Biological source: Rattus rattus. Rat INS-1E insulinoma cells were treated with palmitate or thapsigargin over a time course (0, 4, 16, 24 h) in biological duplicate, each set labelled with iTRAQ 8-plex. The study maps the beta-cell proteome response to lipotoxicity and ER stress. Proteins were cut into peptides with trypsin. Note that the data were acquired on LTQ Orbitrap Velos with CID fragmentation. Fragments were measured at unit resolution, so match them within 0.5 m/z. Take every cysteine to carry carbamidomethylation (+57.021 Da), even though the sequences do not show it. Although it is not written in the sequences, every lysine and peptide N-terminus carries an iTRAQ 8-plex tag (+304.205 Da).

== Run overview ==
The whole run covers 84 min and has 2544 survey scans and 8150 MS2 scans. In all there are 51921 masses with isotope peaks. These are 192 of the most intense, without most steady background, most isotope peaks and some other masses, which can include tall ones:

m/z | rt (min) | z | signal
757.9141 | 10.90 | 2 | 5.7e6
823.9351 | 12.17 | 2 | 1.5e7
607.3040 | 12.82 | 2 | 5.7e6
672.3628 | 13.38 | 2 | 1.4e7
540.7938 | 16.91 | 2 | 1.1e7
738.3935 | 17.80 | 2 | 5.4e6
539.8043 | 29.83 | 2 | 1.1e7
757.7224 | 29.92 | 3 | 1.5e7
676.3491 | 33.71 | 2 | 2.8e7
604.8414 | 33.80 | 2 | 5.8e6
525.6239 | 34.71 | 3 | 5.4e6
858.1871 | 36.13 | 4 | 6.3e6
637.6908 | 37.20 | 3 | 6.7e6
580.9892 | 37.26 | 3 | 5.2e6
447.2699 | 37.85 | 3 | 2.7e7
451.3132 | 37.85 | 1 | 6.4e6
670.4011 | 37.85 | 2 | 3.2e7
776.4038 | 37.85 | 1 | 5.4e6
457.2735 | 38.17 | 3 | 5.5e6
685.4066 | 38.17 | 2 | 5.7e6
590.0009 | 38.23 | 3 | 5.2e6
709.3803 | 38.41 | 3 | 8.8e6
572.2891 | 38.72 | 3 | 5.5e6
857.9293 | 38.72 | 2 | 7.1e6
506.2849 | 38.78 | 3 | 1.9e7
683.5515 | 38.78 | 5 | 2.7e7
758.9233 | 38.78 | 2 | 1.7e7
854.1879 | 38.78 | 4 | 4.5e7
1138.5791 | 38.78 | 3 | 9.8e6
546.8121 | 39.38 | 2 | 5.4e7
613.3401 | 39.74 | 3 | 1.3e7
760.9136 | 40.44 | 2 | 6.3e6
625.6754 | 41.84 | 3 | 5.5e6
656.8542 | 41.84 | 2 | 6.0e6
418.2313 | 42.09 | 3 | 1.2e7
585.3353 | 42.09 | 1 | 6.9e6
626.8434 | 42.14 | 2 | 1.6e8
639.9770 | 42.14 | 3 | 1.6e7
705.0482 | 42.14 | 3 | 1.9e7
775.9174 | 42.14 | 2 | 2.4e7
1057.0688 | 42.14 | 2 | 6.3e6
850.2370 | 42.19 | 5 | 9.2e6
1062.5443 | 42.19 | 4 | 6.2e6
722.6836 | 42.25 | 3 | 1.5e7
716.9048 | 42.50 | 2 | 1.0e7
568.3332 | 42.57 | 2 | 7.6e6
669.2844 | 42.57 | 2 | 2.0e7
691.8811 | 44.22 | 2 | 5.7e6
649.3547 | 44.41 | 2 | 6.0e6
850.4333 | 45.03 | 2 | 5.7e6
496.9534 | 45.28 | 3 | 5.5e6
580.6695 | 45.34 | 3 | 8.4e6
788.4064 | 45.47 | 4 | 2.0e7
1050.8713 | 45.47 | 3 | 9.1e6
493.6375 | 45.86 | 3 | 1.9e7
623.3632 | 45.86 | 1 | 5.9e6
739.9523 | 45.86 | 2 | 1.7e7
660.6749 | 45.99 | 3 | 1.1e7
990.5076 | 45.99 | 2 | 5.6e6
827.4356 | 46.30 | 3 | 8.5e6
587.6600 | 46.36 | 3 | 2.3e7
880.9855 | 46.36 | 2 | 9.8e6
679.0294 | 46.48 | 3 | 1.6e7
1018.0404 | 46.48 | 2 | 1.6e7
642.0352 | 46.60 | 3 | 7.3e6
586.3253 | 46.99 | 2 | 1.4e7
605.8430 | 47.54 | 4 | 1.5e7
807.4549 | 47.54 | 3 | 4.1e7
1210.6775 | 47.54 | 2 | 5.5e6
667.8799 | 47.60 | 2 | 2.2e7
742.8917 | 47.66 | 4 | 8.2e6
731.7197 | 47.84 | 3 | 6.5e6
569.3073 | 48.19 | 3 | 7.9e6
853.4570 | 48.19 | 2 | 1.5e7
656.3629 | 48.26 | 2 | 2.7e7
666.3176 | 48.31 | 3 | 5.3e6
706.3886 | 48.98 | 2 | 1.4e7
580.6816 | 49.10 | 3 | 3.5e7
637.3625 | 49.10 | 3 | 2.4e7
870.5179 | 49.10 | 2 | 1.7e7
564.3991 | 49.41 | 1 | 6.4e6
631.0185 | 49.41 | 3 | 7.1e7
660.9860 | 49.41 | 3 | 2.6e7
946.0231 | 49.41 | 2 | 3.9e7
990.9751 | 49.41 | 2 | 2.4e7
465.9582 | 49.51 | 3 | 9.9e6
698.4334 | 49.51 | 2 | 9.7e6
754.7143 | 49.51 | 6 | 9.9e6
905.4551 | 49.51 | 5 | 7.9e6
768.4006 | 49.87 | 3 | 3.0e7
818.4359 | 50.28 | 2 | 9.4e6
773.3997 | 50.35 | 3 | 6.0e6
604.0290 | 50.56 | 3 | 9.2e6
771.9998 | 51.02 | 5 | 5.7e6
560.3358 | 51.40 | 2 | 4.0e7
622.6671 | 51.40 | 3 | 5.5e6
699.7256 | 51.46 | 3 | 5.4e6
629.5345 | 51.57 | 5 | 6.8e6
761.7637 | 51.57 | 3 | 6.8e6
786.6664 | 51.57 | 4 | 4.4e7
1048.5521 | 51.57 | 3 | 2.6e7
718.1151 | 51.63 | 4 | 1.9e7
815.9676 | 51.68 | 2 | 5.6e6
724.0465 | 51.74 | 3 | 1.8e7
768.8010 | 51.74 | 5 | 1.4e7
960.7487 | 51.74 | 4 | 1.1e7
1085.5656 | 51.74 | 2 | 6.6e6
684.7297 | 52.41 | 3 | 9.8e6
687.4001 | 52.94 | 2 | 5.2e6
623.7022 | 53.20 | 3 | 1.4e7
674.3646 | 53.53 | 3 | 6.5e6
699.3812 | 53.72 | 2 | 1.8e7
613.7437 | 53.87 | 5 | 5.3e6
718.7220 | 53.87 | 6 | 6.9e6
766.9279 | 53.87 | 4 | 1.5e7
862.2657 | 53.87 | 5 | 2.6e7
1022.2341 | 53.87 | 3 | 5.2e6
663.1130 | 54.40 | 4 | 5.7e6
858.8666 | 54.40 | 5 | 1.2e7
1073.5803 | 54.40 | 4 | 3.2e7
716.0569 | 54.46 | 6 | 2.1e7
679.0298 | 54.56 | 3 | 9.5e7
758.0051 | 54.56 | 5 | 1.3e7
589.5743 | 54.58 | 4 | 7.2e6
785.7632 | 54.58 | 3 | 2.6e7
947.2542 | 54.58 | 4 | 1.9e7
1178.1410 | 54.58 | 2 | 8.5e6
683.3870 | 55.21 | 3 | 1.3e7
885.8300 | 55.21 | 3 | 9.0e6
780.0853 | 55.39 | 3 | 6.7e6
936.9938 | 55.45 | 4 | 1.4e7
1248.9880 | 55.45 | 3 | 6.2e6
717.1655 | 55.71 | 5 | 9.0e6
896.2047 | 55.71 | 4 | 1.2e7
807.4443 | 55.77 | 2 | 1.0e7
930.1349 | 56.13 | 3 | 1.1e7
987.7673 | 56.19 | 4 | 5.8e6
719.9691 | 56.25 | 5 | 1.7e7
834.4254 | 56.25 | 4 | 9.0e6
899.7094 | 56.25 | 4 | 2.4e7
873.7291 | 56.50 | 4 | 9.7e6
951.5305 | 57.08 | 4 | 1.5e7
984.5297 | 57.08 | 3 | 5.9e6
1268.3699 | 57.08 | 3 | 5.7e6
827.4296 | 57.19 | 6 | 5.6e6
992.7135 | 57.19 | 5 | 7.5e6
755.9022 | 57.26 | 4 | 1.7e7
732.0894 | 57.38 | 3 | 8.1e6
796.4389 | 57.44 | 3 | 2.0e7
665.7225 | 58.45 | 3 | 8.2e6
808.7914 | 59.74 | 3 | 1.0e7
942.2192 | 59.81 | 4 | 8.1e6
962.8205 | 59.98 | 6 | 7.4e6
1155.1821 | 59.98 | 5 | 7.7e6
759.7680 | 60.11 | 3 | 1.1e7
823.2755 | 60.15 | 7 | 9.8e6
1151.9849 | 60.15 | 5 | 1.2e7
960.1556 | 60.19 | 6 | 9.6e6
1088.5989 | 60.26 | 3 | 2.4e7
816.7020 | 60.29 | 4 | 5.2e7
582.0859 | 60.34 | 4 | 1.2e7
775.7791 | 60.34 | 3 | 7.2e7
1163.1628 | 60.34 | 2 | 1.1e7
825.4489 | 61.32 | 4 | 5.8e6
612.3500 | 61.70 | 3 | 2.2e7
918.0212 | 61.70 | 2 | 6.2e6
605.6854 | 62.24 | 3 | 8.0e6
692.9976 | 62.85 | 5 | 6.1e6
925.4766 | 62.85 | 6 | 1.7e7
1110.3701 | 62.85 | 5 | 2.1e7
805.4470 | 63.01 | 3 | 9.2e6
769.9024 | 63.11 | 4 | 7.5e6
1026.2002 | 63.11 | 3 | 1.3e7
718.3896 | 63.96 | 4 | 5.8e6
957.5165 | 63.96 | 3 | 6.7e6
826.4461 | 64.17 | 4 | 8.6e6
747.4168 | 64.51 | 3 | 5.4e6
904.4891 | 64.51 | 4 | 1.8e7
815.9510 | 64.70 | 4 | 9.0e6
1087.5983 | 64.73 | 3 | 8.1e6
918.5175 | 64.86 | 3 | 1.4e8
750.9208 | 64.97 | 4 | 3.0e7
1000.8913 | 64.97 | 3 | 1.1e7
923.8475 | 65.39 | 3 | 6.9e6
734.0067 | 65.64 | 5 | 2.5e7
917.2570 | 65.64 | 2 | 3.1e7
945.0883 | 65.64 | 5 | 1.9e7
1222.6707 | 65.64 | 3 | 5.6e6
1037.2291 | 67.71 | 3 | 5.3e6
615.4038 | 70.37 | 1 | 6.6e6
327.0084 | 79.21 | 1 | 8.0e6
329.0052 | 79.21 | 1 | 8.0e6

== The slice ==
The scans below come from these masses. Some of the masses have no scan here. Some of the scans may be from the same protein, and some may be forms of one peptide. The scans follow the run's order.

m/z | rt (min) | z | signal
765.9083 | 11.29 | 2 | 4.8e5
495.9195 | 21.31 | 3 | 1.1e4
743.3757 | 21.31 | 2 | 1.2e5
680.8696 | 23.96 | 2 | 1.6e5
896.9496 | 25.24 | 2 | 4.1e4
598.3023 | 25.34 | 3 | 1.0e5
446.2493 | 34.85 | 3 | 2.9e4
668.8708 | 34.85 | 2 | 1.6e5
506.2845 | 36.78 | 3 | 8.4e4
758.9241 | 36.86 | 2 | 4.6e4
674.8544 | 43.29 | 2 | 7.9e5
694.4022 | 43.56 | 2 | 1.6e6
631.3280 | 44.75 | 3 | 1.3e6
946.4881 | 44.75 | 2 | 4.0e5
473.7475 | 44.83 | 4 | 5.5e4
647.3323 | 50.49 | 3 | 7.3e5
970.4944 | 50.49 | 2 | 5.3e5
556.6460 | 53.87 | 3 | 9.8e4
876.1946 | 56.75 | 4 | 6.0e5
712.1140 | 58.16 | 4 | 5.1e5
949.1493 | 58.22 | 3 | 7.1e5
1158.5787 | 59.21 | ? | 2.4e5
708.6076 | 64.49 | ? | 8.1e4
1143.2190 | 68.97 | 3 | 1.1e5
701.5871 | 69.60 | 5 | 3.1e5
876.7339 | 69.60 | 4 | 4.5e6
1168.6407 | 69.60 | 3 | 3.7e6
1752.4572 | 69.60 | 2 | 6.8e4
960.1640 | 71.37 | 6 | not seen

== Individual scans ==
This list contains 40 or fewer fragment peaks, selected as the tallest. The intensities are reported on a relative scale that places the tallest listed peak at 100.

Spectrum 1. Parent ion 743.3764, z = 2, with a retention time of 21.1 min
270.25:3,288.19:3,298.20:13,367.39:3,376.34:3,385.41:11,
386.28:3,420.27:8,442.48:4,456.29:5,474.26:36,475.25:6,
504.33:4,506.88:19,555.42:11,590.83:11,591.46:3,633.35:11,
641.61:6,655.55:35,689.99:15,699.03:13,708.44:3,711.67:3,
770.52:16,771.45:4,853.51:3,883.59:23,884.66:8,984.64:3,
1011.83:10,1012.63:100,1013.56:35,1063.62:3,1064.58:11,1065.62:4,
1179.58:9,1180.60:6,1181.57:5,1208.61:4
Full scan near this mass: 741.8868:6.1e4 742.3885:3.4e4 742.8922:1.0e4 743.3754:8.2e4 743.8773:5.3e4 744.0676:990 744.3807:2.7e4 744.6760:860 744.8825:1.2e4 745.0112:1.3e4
Peak identities: 474.26 (y5) | 853.51 (y8) | 376.34 (b1) | 504.33 (b2) | 633.35 (b3) | 770.52 (b4) | 883.59 (b5) | 442.48 (b5++) | 1012.63 (b6) | 506.88 (b6++) | 555.42 (b7++) | 590.83 (b8++) | 655.55 (b9++) | 699.03 (b10++) | 288.19 (y3-H2O) | 456.29 (y5-H2O) | 689.99 (b10-H2O++) | 984.64 (a6) | 475.25 (y5 isotope) | 771.45 (b4 isotope) | 884.66 (b5 isotope) | 1013.56 (b6 isotope)
Sequences that fit:
- AQEHLEPAESA - secure
Protein: Ubiquinone biosynthesis O-methyltransferase, mitochondrial (Coq3, Q63159, Rattus norvegicus)

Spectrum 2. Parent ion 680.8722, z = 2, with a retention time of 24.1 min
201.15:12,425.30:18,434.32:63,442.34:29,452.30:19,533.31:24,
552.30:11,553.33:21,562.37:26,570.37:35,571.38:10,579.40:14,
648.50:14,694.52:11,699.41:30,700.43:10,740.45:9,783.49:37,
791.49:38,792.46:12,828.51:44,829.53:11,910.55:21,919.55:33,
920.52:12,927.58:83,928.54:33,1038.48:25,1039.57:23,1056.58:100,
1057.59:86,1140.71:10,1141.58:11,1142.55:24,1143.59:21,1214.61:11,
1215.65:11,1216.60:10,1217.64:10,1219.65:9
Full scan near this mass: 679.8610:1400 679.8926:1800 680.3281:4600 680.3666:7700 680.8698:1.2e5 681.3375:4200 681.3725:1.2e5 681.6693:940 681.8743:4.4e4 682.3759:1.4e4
Peak identities: 570.37 (y4) | 919.55 (y7) | 442.34 (b1) | 579.40 (b2) | 791.49 (b4) | 552.30 (y4-H2O) | 553.33 (y4-NH3) | 562.37 (b2-NH3) | 571.38 (y4 isotope) | 792.46 (b4 isotope)
Sequences that fit:
- HHLVEHER - favoured
- HQEIRAM[Oxidation]R - outside chance
The evidence is split between these peptides.
Protein: Similar to BC062650 protein (Predicted) (Ccdc148, A6JF61, Rattus norvegicus), if the peptide is right

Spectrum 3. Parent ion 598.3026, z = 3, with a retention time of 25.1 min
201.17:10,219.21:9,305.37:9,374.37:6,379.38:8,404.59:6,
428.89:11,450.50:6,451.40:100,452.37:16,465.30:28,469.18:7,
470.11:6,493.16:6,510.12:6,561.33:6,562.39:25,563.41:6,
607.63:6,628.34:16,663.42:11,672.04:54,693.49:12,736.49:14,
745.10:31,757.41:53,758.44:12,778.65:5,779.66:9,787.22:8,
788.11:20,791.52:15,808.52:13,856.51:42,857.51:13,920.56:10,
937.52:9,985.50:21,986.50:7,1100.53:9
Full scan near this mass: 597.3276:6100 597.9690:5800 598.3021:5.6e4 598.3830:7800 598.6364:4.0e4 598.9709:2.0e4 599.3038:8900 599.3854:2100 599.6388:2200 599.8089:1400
Peak identities: 451.40 (y1) | 693.49 (y3) | 808.52 (y4) | 404.59 (y4++) | 937.52 (y5) | 469.18 (y5++) | 465.30 (b1) | 628.34 (b2) | 757.41 (b3) | 379.38 (b3++) | 856.51 (b4) | 428.89 (b4++) | 985.50 (b5) | 493.16 (b5++) | 1100.53 (b6) | 672.04 (b8++) | 561.33 (y2-H2O) | 562.39 (y2-NH3) | 791.52 (y4-NH3) | 920.56 (y5-NH3) | 452.37 (y1 isotope) | 563.41 (y2-NH3 isotope) | 758.44 (b3 isotope) | 857.51 (b4 isotope) | 986.50 (b5 isotope)
Sequences that fit:
- CYEVEDNQK - secure
Protein: Transmembrane 9 superfamily member 2 (Tm9sf2, Q66HG5, Rattus norvegicus)

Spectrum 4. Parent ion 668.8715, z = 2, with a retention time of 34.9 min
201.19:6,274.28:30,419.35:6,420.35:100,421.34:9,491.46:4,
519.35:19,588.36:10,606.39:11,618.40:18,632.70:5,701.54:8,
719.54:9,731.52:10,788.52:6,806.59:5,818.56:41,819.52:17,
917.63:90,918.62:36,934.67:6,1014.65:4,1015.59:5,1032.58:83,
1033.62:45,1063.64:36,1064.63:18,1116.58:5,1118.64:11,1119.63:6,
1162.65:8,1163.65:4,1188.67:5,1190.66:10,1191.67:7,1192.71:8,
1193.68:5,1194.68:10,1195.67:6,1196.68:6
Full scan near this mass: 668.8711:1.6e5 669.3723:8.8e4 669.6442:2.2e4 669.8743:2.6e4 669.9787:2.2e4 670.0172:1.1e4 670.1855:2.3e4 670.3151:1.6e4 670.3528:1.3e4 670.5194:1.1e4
Peak identities: 274.28 (y2) | 618.40 (y5) | 731.52 (y6) | 818.56 (y7) | 917.63 (y8) | 420.35 (b1) | 519.35 (b2) | 606.39 (b3) | 719.54 (b4) | 806.59 (b5) | 934.67 (b6) | 1063.64 (b7) | 1162.65 (b8) | 588.36 (b3-H2O) | 701.54 (b4-H2O) | 788.52 (b5-H2O) | 491.46 (a2) | 421.34 (b1 isotope) | 819.52 (y7 isotope) | 918.62 (y8 isotope) | 1064.63 (b7 isotope) | 1163.65 (b8 isotope)
Sequences that fit:
- DVSLSQEVR - secure
Protein: 5-taurinomethyluridine-[tRNA] synthase subunit MTO1, mitochondrial (Mto1, A6I1J8, Rattus norvegicus)

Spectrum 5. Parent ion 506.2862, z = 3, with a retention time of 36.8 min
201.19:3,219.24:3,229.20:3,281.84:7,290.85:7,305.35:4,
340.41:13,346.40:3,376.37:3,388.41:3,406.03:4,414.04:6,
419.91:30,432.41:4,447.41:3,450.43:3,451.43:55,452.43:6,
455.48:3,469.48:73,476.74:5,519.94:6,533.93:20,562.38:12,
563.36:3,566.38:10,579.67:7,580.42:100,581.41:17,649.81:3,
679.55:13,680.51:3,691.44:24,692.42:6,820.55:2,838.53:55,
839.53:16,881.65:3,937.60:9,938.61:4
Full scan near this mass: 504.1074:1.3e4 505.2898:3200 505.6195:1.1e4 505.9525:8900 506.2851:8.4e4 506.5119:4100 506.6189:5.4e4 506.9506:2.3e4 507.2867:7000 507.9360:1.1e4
Peak identities: 451.43 (y1) | 580.42 (y2) | 290.85 (y2++) | 679.55 (y3) | 340.41 (y3++) | 414.04 (y4++) | 376.37 (b1) | 447.41 (b2) | 562.38 (b3) | 691.44 (b4) | 346.40 (b4++) | 838.53 (b5) | 419.91 (b5++) | 937.60 (b6) | 469.48 (b6++) | 533.93 (b7++) | 820.55 (b5-H2O) | 452.43 (y1 isotope) | 563.36 (b3 isotope) | 581.41 (y2 isotope) | 680.51 (y3 isotope) | 692.42 (b4 isotope) | 839.53 (b5 isotope)
Sequences that fit:
- AADEFVEK - secure
Protein: Hydroxyacyl-coenzyme A dehydrogenase, mitochondrial (Hadh, Q9WVK7, Rattus norvegicus)

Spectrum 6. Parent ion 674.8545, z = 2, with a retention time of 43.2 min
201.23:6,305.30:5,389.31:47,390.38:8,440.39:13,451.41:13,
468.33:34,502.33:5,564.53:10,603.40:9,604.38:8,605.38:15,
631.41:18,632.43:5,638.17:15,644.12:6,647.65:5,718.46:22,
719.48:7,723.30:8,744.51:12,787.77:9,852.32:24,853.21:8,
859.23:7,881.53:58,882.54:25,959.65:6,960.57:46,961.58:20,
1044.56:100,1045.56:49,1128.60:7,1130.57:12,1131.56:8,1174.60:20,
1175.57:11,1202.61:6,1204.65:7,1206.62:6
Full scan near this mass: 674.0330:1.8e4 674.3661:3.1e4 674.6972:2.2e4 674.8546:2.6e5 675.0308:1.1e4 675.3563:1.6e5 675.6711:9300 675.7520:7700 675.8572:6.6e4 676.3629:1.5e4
Peak identities: 389.31 (y3) | 605.38 (y5) | 718.46 (y6) | 881.53 (y7) | 468.33 (b1) | 631.41 (b2) | 744.51 (b3) | 960.57 (b5) | 1174.60 (b7) | 440.39 (a1) | 603.40 (a2) | 390.38 (y3 isotope) | 632.43 (b2 isotope) | 719.48 (y6 isotope) | 882.54 (y7 isotope) | 961.58 (b5 isotope) | 1175.57 (b7 isotope)
Sequences that fit:
- YYLTDVDR - probable
Protein: Guanine nucleotide-binding protein subunit alpha-11 (Gna11, Q9JID2, Rattus norvegicus)

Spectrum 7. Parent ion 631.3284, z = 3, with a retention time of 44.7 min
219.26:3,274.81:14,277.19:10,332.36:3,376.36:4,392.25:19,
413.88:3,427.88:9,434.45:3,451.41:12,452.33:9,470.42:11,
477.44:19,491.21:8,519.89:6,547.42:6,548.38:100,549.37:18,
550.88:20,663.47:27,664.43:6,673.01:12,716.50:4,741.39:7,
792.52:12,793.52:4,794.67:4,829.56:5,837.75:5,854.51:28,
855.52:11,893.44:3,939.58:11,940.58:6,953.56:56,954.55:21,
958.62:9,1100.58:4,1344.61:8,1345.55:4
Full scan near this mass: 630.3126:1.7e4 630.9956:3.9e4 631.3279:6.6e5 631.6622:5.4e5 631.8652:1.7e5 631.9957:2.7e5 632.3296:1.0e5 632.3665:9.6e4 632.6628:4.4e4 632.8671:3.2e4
Peak identities: 451.41 (y1) | 548.38 (y2) | 274.81 (y2++) | 663.47 (y3) | 332.36 (y3++) | 792.52 (y4) | 939.58 (y5) | 470.42 (y5++) | 519.89 (y6++) | 741.39 (b3) | 854.51 (b4) | 427.88 (b4++) | 953.56 (b5) | 477.44 (b5++) | 1100.58 (b6) | 550.88 (b6++) | 1344.61 (b8) | 673.01 (b8++) | 434.45 (y1-NH3) | 549.37 (y2 isotope) | 664.43 (y3 isotope) | 793.52 (y4 isotope) | 855.52 (b4 isotope) | 940.58 (y5 isotope) | 954.55 (b5 isotope) | 1345.55 (b8 isotope)
Sequences that fit:
- M[Oxidation]CEIVFEDPK - secure
Protein: Bifunctional glutamate/proline--tRNA ligase (Eprs1, A0A8I6GJ92, Rattus norvegicus)

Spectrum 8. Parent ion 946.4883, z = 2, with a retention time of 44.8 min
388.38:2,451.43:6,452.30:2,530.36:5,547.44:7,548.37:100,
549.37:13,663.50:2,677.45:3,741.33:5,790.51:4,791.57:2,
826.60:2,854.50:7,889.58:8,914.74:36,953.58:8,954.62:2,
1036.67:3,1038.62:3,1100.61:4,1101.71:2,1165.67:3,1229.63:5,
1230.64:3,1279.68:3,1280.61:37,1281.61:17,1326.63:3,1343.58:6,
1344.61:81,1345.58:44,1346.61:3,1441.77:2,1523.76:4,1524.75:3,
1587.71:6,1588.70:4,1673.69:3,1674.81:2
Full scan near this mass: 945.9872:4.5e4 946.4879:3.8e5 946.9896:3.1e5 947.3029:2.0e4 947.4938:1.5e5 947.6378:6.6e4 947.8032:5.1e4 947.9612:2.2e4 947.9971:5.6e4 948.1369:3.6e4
The same neutral mass as scan 7, at another charge and at about the same time. Recurring here: that scan's b3, b4, b5, b6, b8, y1, y2 and y3.
Peak identities: 451.43 (y1) | 548.37 (y2) | 663.50 (y3) | 1038.62 (y6) | 1280.61 (y8) | 452.30 (b1) | 741.33 (b3) | 854.50 (b4) | 953.58 (b5) | 1100.61 (b6) | 1229.63 (b7) | 1344.61 (b8) | 1441.77 (b9) | 530.36 (y2-H2O) | 1326.63 (b8-H2O) | 549.37 (y2 isotope) | 954.62 (b5 isotope) | 1101.71 (b6 isotope) | 1230.64 (b7 isotope) | 1281.61 (y8 isotope) | 1345.58 (b8 isotope)
Sequences that fit:
- M[Oxidation]CEIVFEDPK - secure
Protein: Bifunctional glutamate/proline--tRNA ligase (Eprs1, A0A8I6GJ92, Rattus norvegicus)

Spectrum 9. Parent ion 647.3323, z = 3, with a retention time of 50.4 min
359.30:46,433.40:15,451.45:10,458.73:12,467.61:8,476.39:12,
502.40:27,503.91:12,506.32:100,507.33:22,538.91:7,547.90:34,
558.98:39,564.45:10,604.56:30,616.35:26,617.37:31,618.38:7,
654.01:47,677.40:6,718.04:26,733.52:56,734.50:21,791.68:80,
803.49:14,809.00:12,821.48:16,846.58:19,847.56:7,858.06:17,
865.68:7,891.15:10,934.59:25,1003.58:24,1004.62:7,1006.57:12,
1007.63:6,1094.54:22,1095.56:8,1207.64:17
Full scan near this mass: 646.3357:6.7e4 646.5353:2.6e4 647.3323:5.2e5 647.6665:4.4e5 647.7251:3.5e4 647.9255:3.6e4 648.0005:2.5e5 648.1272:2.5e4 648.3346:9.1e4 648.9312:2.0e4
Peak identities: 359.30 (y3) | 506.32 (y4) | 733.52 (y6) | 846.58 (y7) | 1006.57 (y8) | 503.91 (y8++) | 433.40 (b1) | 677.40 (b3) | 821.48 (b5) | 934.59 (b6) | 1094.54 (b7) | 547.90 (b7++) | 1207.64 (b8) | 604.56 (b8++) | 654.01 (b9++) | 718.04 (b10++) | 791.68 (b11++) | 616.35 (y5-H2O) | 617.37 (y5-NH3) | 803.49 (b5-H2O) | 538.91 (b7-H2O++) | 507.33 (y4 isotope) | 618.38 (y5-NH3 isotope) | 847.56 (y7 isotope) | 1007.63 (y8 isotope) | 1095.56 (b7 isotope)
Sequences that fit:
- QEDGSLCLVQFPSR - secure
Protein: Signal recognition particle 19 kDa protein (Srp19, A0A8I6AFH8, Rattus norvegicus)

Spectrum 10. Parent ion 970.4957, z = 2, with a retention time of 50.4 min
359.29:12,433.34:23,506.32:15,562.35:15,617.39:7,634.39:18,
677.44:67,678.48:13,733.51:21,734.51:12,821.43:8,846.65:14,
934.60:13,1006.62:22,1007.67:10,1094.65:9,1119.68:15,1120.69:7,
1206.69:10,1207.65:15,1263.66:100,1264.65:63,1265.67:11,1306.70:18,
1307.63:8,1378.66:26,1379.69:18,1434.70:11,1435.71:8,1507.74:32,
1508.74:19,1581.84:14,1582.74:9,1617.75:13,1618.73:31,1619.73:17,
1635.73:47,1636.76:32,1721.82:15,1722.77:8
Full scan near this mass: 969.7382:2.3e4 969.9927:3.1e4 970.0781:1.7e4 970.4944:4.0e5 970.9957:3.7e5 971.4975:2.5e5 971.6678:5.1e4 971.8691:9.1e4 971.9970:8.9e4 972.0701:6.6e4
The same neutral mass as scan 9, at another charge and at about the same time. The peaks in common include scan 9's b6, b7, b8, y3, y4, y6, y7 and y8.
Peak identities: 359.29 (y3) | 506.32 (y4) | 634.39 (y5) | 733.51 (y6) | 846.65 (y7) | 1006.62 (y8) | 1119.68 (y9) | 1206.69 (y10) | 1263.66 (y11) | 1378.66 (y12) | 1507.74 (y13) | 433.34 (b1) | 562.35 (b2) | 677.44 (b3) | 821.43 (b5) | 934.60 (b6) | 1094.65 (b7) | 1207.65 (b8) | 1306.70 (b9) | 1434.70 (b10) | 1581.84 (b11) | 617.39 (y5-NH3) | 678.48 (b3 isotope) | 1007.67 (y8 isotope) | 1120.69 (y9 isotope) | 1264.65 (y11 isotope) | 1307.63 (b9 isotope) | 1379.69 (y12 isotope) | 1435.71 (b10 isotope) | 1508.74 (y13 isotope) | 1582.74 (b11 isotope)
Sequences that fit:
- QEDGSLCLVQFPSR - secure
Protein: Signal recognition particle 19 kDa protein (Srp19, A0A8I6AFH8, Rattus norvegicus)

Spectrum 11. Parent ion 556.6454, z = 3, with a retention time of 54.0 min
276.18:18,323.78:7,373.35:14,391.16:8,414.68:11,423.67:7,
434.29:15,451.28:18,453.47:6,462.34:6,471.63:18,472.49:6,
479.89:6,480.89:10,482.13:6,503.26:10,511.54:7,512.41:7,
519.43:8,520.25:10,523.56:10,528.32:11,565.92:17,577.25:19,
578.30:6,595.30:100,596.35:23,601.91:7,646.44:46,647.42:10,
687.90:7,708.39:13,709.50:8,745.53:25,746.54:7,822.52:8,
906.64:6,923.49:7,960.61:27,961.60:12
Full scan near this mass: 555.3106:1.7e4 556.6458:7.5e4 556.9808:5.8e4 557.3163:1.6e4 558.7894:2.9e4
Peak identities: 276.18 (y2) | 391.16 (y3) | 595.30 (y5) | 708.39 (y6) | 822.52 (y7) | 923.49 (y8) | 462.34 (y8++) | 434.29 (b1) | 646.44 (b3) | 745.53 (b4) | 960.61 (b6) | 480.89 (b6++) | 565.92 (b8++) | 520.25 (y4-H2O) | 577.25 (y5-H2O) | 528.32 (b7-H2O++) | 687.90 (b10-H2O++) | 519.43 (a2) | 373.35 (b4++ or y3-H2O) | 503.26 (y9-NH3++ or y9-H2O++) | 596.35 (y5 isotope) | 647.42 (b3 isotope) | 709.50 (y6 isotope) | 746.54 (b4 isotope) | 961.60 (b6 isotope)
Sequences that fit:
- ELVVTNLGFDTR - secure
Protein: ATP-dependent 6-phosphofructokinase, platelet type (Pfkp, P47860, Rattus norvegicus)

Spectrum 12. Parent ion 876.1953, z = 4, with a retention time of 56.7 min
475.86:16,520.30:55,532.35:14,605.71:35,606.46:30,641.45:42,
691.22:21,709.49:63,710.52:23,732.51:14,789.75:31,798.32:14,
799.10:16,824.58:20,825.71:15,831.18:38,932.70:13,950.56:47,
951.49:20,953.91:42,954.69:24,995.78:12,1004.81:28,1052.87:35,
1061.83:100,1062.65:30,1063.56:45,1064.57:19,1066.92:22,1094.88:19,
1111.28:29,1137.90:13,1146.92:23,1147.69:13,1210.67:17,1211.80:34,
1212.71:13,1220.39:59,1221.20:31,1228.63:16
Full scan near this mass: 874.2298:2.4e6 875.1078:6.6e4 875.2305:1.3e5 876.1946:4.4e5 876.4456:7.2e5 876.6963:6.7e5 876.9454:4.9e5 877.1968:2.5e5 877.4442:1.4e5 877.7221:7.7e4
Peak identities: 709.49 (y6) | 824.58 (y7) | 1228.63 (y10) | 831.18 (y11++) | 953.91 (y13++) | 1004.81 (y14++) | 1061.83 (y15++) | 1111.28 (y16++) | 1146.92 (y17++) | 1220.39 (y18++) | 520.30 (b2) | 732.51 (b4) | 950.56 (b6) | 475.86 (b6++) | 1063.56 (b7) | 532.35 (b7++) | 1210.67 (b8) | 798.32 (b12++) | 995.78 (y14-H2O++) | 789.75 (b12-H2O++) | 1137.90 (b15++ or y17-H2O++) | 710.52 (y6 isotope) | 951.49 (b6 isotope) | 1064.57 (b7 isotope)
Sequences that fit:
- SQPDM[Oxidation]AIM[Oxidation]AVNTFVKDCEDPNPLIR - secure
Protein: AP-1 complex subunit beta-1 (Ap1b1, P52303, Rattus norvegicus)

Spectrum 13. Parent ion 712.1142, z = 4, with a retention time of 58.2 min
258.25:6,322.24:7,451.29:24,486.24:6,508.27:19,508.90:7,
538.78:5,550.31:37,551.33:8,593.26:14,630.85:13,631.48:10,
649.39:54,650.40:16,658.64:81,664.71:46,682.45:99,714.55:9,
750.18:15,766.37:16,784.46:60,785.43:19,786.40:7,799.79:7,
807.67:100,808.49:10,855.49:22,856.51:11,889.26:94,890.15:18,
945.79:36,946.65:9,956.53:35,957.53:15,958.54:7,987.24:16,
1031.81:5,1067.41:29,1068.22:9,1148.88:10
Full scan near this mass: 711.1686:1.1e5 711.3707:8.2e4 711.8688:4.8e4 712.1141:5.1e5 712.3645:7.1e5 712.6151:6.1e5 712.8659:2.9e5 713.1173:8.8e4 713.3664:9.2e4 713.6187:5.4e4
Peak identities: 322.24 (y2) | 451.29 (y3) | 550.31 (y4) | 784.46 (y6) | 855.49 (y7) | 956.53 (y8) | 508.27 (b6++) | 714.55 (b10++) | 750.18 (b11++) | 807.67 (b12++) | 889.26 (b13++) | 945.79 (b14++) | 1031.81 (b16++) | 1067.41 (b17++) | 1148.88 (b18++) | 987.24 (b15-H2O++) | 766.37 (y13++ or y6-H2O) | 551.33 (y4 isotope) | 785.43 (y6 isotope) | 856.51 (y7 isotope) | 957.53 (y8 isotope)
Sequences that fit:
- ERQPTVPDSLADYITAAYVEM[Oxidation]R - secure
Protein: DNA replication licensing factor MCM7 (Mcm7, A6KSS8, Rattus norvegicus)

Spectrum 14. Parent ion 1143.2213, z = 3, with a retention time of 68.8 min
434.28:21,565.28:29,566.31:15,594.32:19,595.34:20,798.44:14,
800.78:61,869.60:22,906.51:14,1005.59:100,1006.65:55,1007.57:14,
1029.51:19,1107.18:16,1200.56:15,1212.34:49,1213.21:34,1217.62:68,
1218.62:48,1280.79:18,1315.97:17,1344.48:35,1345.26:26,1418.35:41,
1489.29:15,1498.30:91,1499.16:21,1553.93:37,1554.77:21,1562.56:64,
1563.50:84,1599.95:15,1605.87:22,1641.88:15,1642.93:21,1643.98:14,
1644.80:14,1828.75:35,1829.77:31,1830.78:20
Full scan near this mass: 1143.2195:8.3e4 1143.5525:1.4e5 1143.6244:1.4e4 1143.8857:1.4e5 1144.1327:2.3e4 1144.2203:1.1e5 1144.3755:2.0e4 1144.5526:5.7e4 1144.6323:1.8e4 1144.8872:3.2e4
Peak identities: 565.28 (y4) | 906.51 (y7) | 1005.59 (y8) | 1217.62 (y10) | 1599.95 (y13) | 1315.97 (y21++) | 1344.48 (y22++) | 434.28 (b1) | 594.32 (b2) | 798.44 (b4) | 1029.51 (b6) | 1828.75 (b12) | 1212.34 (b17++) | 800.78 (y13++ or y19+++) | 1200.56 (y10-NH3 or y19++) | 1006.65 (y8 isotope) | 1218.62 (y10 isotope) | 1829.77 (b12 isotope)
Sequences that fit:
- ECFGACLFTCYDLLRPDVVLETAW[Dioxidation]R - outside chance
Protein: Clathrin heavy chain 1 (Cltc, P11442, Rattus norvegicus), if the peptide is right

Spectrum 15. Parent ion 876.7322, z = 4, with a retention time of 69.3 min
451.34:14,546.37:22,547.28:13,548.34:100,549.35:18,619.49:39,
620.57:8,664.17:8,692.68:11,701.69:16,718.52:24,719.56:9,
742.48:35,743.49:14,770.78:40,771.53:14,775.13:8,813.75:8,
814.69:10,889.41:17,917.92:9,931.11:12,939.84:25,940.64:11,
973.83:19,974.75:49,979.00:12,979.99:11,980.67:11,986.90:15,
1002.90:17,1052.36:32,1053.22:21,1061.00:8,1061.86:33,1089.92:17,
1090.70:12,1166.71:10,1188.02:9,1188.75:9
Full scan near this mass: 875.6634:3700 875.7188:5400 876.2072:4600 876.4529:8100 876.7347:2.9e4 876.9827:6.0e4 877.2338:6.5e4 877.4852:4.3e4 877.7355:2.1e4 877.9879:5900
Peak identities: 451.34 (y1) | 548.34 (y2) | 619.49 (y3) | 718.52 (y4) | 664.17 (y10++) | 770.78 (y13++) | 813.75 (y14++) | 979.00 (y17++) | 1052.36 (y18++) | 546.37 (b3) | 742.48 (b5) | 775.13 (b13++) | 939.84 (b16++) | 1061.00 (b19++) | 1089.92 (b20++) | 549.35 (y2 isotope) | 620.57 (y3 isotope) | 719.56 (y4 isotope) | 743.49 (b5 isotope)
Sequences that fit:
- LGAPVSSGLSDLFDLTSGVGTLSGSYVAPK - probable
Protein: AP-1 complex subunit beta-1 (Ap1b1, P52303, Rattus norvegicus)

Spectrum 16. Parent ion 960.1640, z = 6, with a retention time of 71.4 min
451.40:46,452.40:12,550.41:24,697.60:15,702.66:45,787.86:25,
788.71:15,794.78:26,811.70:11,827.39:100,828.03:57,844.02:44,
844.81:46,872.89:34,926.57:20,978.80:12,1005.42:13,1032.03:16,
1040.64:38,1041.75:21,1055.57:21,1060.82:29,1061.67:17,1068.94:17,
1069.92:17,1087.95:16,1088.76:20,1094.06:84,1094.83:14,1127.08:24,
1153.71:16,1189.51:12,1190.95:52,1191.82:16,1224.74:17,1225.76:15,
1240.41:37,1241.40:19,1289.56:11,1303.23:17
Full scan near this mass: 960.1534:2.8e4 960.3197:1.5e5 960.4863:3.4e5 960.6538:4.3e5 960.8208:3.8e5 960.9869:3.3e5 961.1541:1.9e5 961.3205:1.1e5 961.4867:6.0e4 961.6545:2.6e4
Peak identities: no assignments
Sequences that fit: unknown

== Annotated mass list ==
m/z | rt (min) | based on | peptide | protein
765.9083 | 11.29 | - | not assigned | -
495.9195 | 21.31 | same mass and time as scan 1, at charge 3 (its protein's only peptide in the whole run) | AQEHLEPAESA | Coq3 (rests on one peptide)
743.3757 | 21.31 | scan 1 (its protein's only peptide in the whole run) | AQEHLEPAESA | Coq3 (rests on one peptide)
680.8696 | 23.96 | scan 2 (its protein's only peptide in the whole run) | HHLVEHER (uncertain) | Ccdc148, if the peptide is right (rests on one peptide)
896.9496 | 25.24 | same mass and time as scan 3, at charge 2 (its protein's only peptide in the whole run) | CYEVEDNQK | Tm9sf2 (rests on one peptide)
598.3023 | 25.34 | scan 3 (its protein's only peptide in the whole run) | CYEVEDNQK | Tm9sf2 (rests on one peptide)
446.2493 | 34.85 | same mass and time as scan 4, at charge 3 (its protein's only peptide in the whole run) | DVSLSQEVR | Mto1 (rests on one peptide)
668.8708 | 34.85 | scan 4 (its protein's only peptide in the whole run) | DVSLSQEVR | Mto1 (rests on one peptide)
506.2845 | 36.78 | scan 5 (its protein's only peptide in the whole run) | AADEFVEK | Hadh (rests on one peptide)
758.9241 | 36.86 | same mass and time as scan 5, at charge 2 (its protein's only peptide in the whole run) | AADEFVEK | Hadh (rests on one peptide)
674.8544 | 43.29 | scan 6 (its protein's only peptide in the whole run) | YYLTDVDR | Gna11 (rests on one peptide)
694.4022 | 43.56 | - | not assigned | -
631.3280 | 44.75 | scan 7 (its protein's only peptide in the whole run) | M[Oxidation]CEIVFEDPK | Eprs1 (rests on one peptide)
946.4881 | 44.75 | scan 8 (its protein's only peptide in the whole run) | M[Oxidation]CEIVFEDPK | Eprs1 (rests on one peptide)
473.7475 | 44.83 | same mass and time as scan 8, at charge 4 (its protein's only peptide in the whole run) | M[Oxidation]CEIVFEDPK | Eprs1 (rests on one peptide)
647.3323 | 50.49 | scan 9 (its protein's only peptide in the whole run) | QEDGSLCLVQFPSR | Srp19 (rests on one peptide)
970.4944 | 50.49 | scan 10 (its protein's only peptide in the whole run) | QEDGSLCLVQFPSR | Srp19 (rests on one peptide)
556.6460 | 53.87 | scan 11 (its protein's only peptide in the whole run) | ELVVTNLGFDTR | Pfkp (rests on one peptide)
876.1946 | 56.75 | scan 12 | SQPDM[Oxidation]AIM[Oxidation]AVNTFVKDCEDPNPLIR | Ap1b1
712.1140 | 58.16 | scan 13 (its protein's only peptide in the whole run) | ERQPTVPDSLADYITAAYVEM[Oxidation]R | Mcm7 (rests on one peptide)
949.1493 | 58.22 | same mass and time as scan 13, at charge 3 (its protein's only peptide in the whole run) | ERQPTVPDSLADYITAAYVEM[Oxidation]R | Mcm7 (rests on one peptide)
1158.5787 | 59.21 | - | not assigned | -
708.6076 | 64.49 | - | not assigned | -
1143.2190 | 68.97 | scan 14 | ECFGACLFTCYDLLRPDVVLETAW[Dioxidation]R (only a guess) | Cltc, if the peptide is right
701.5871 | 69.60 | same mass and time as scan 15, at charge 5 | LGAPVSSGLSDLFDLTSGVGTLSGSYVAPK | Ap1b1
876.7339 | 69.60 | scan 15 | LGAPVSSGLSDLFDLTSGVGTLSGSYVAPK | Ap1b1
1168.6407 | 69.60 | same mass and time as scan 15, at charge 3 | LGAPVSSGLSDLFDLTSGVGTLSGSYVAPK | Ap1b1
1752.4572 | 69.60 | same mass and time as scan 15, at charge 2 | LGAPVSSGLSDLFDLTSGVGTLSGSYVAPK | Ap1b1
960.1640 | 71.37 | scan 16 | not assigned | -

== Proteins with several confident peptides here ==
- Scans 12 and 15: 2 peptides of AP-1 complex subunit beta-1 (Ap1b1, P52303, Rattus norvegicus). These scans cover residues 79-103 and 694-723 of its 949 residues.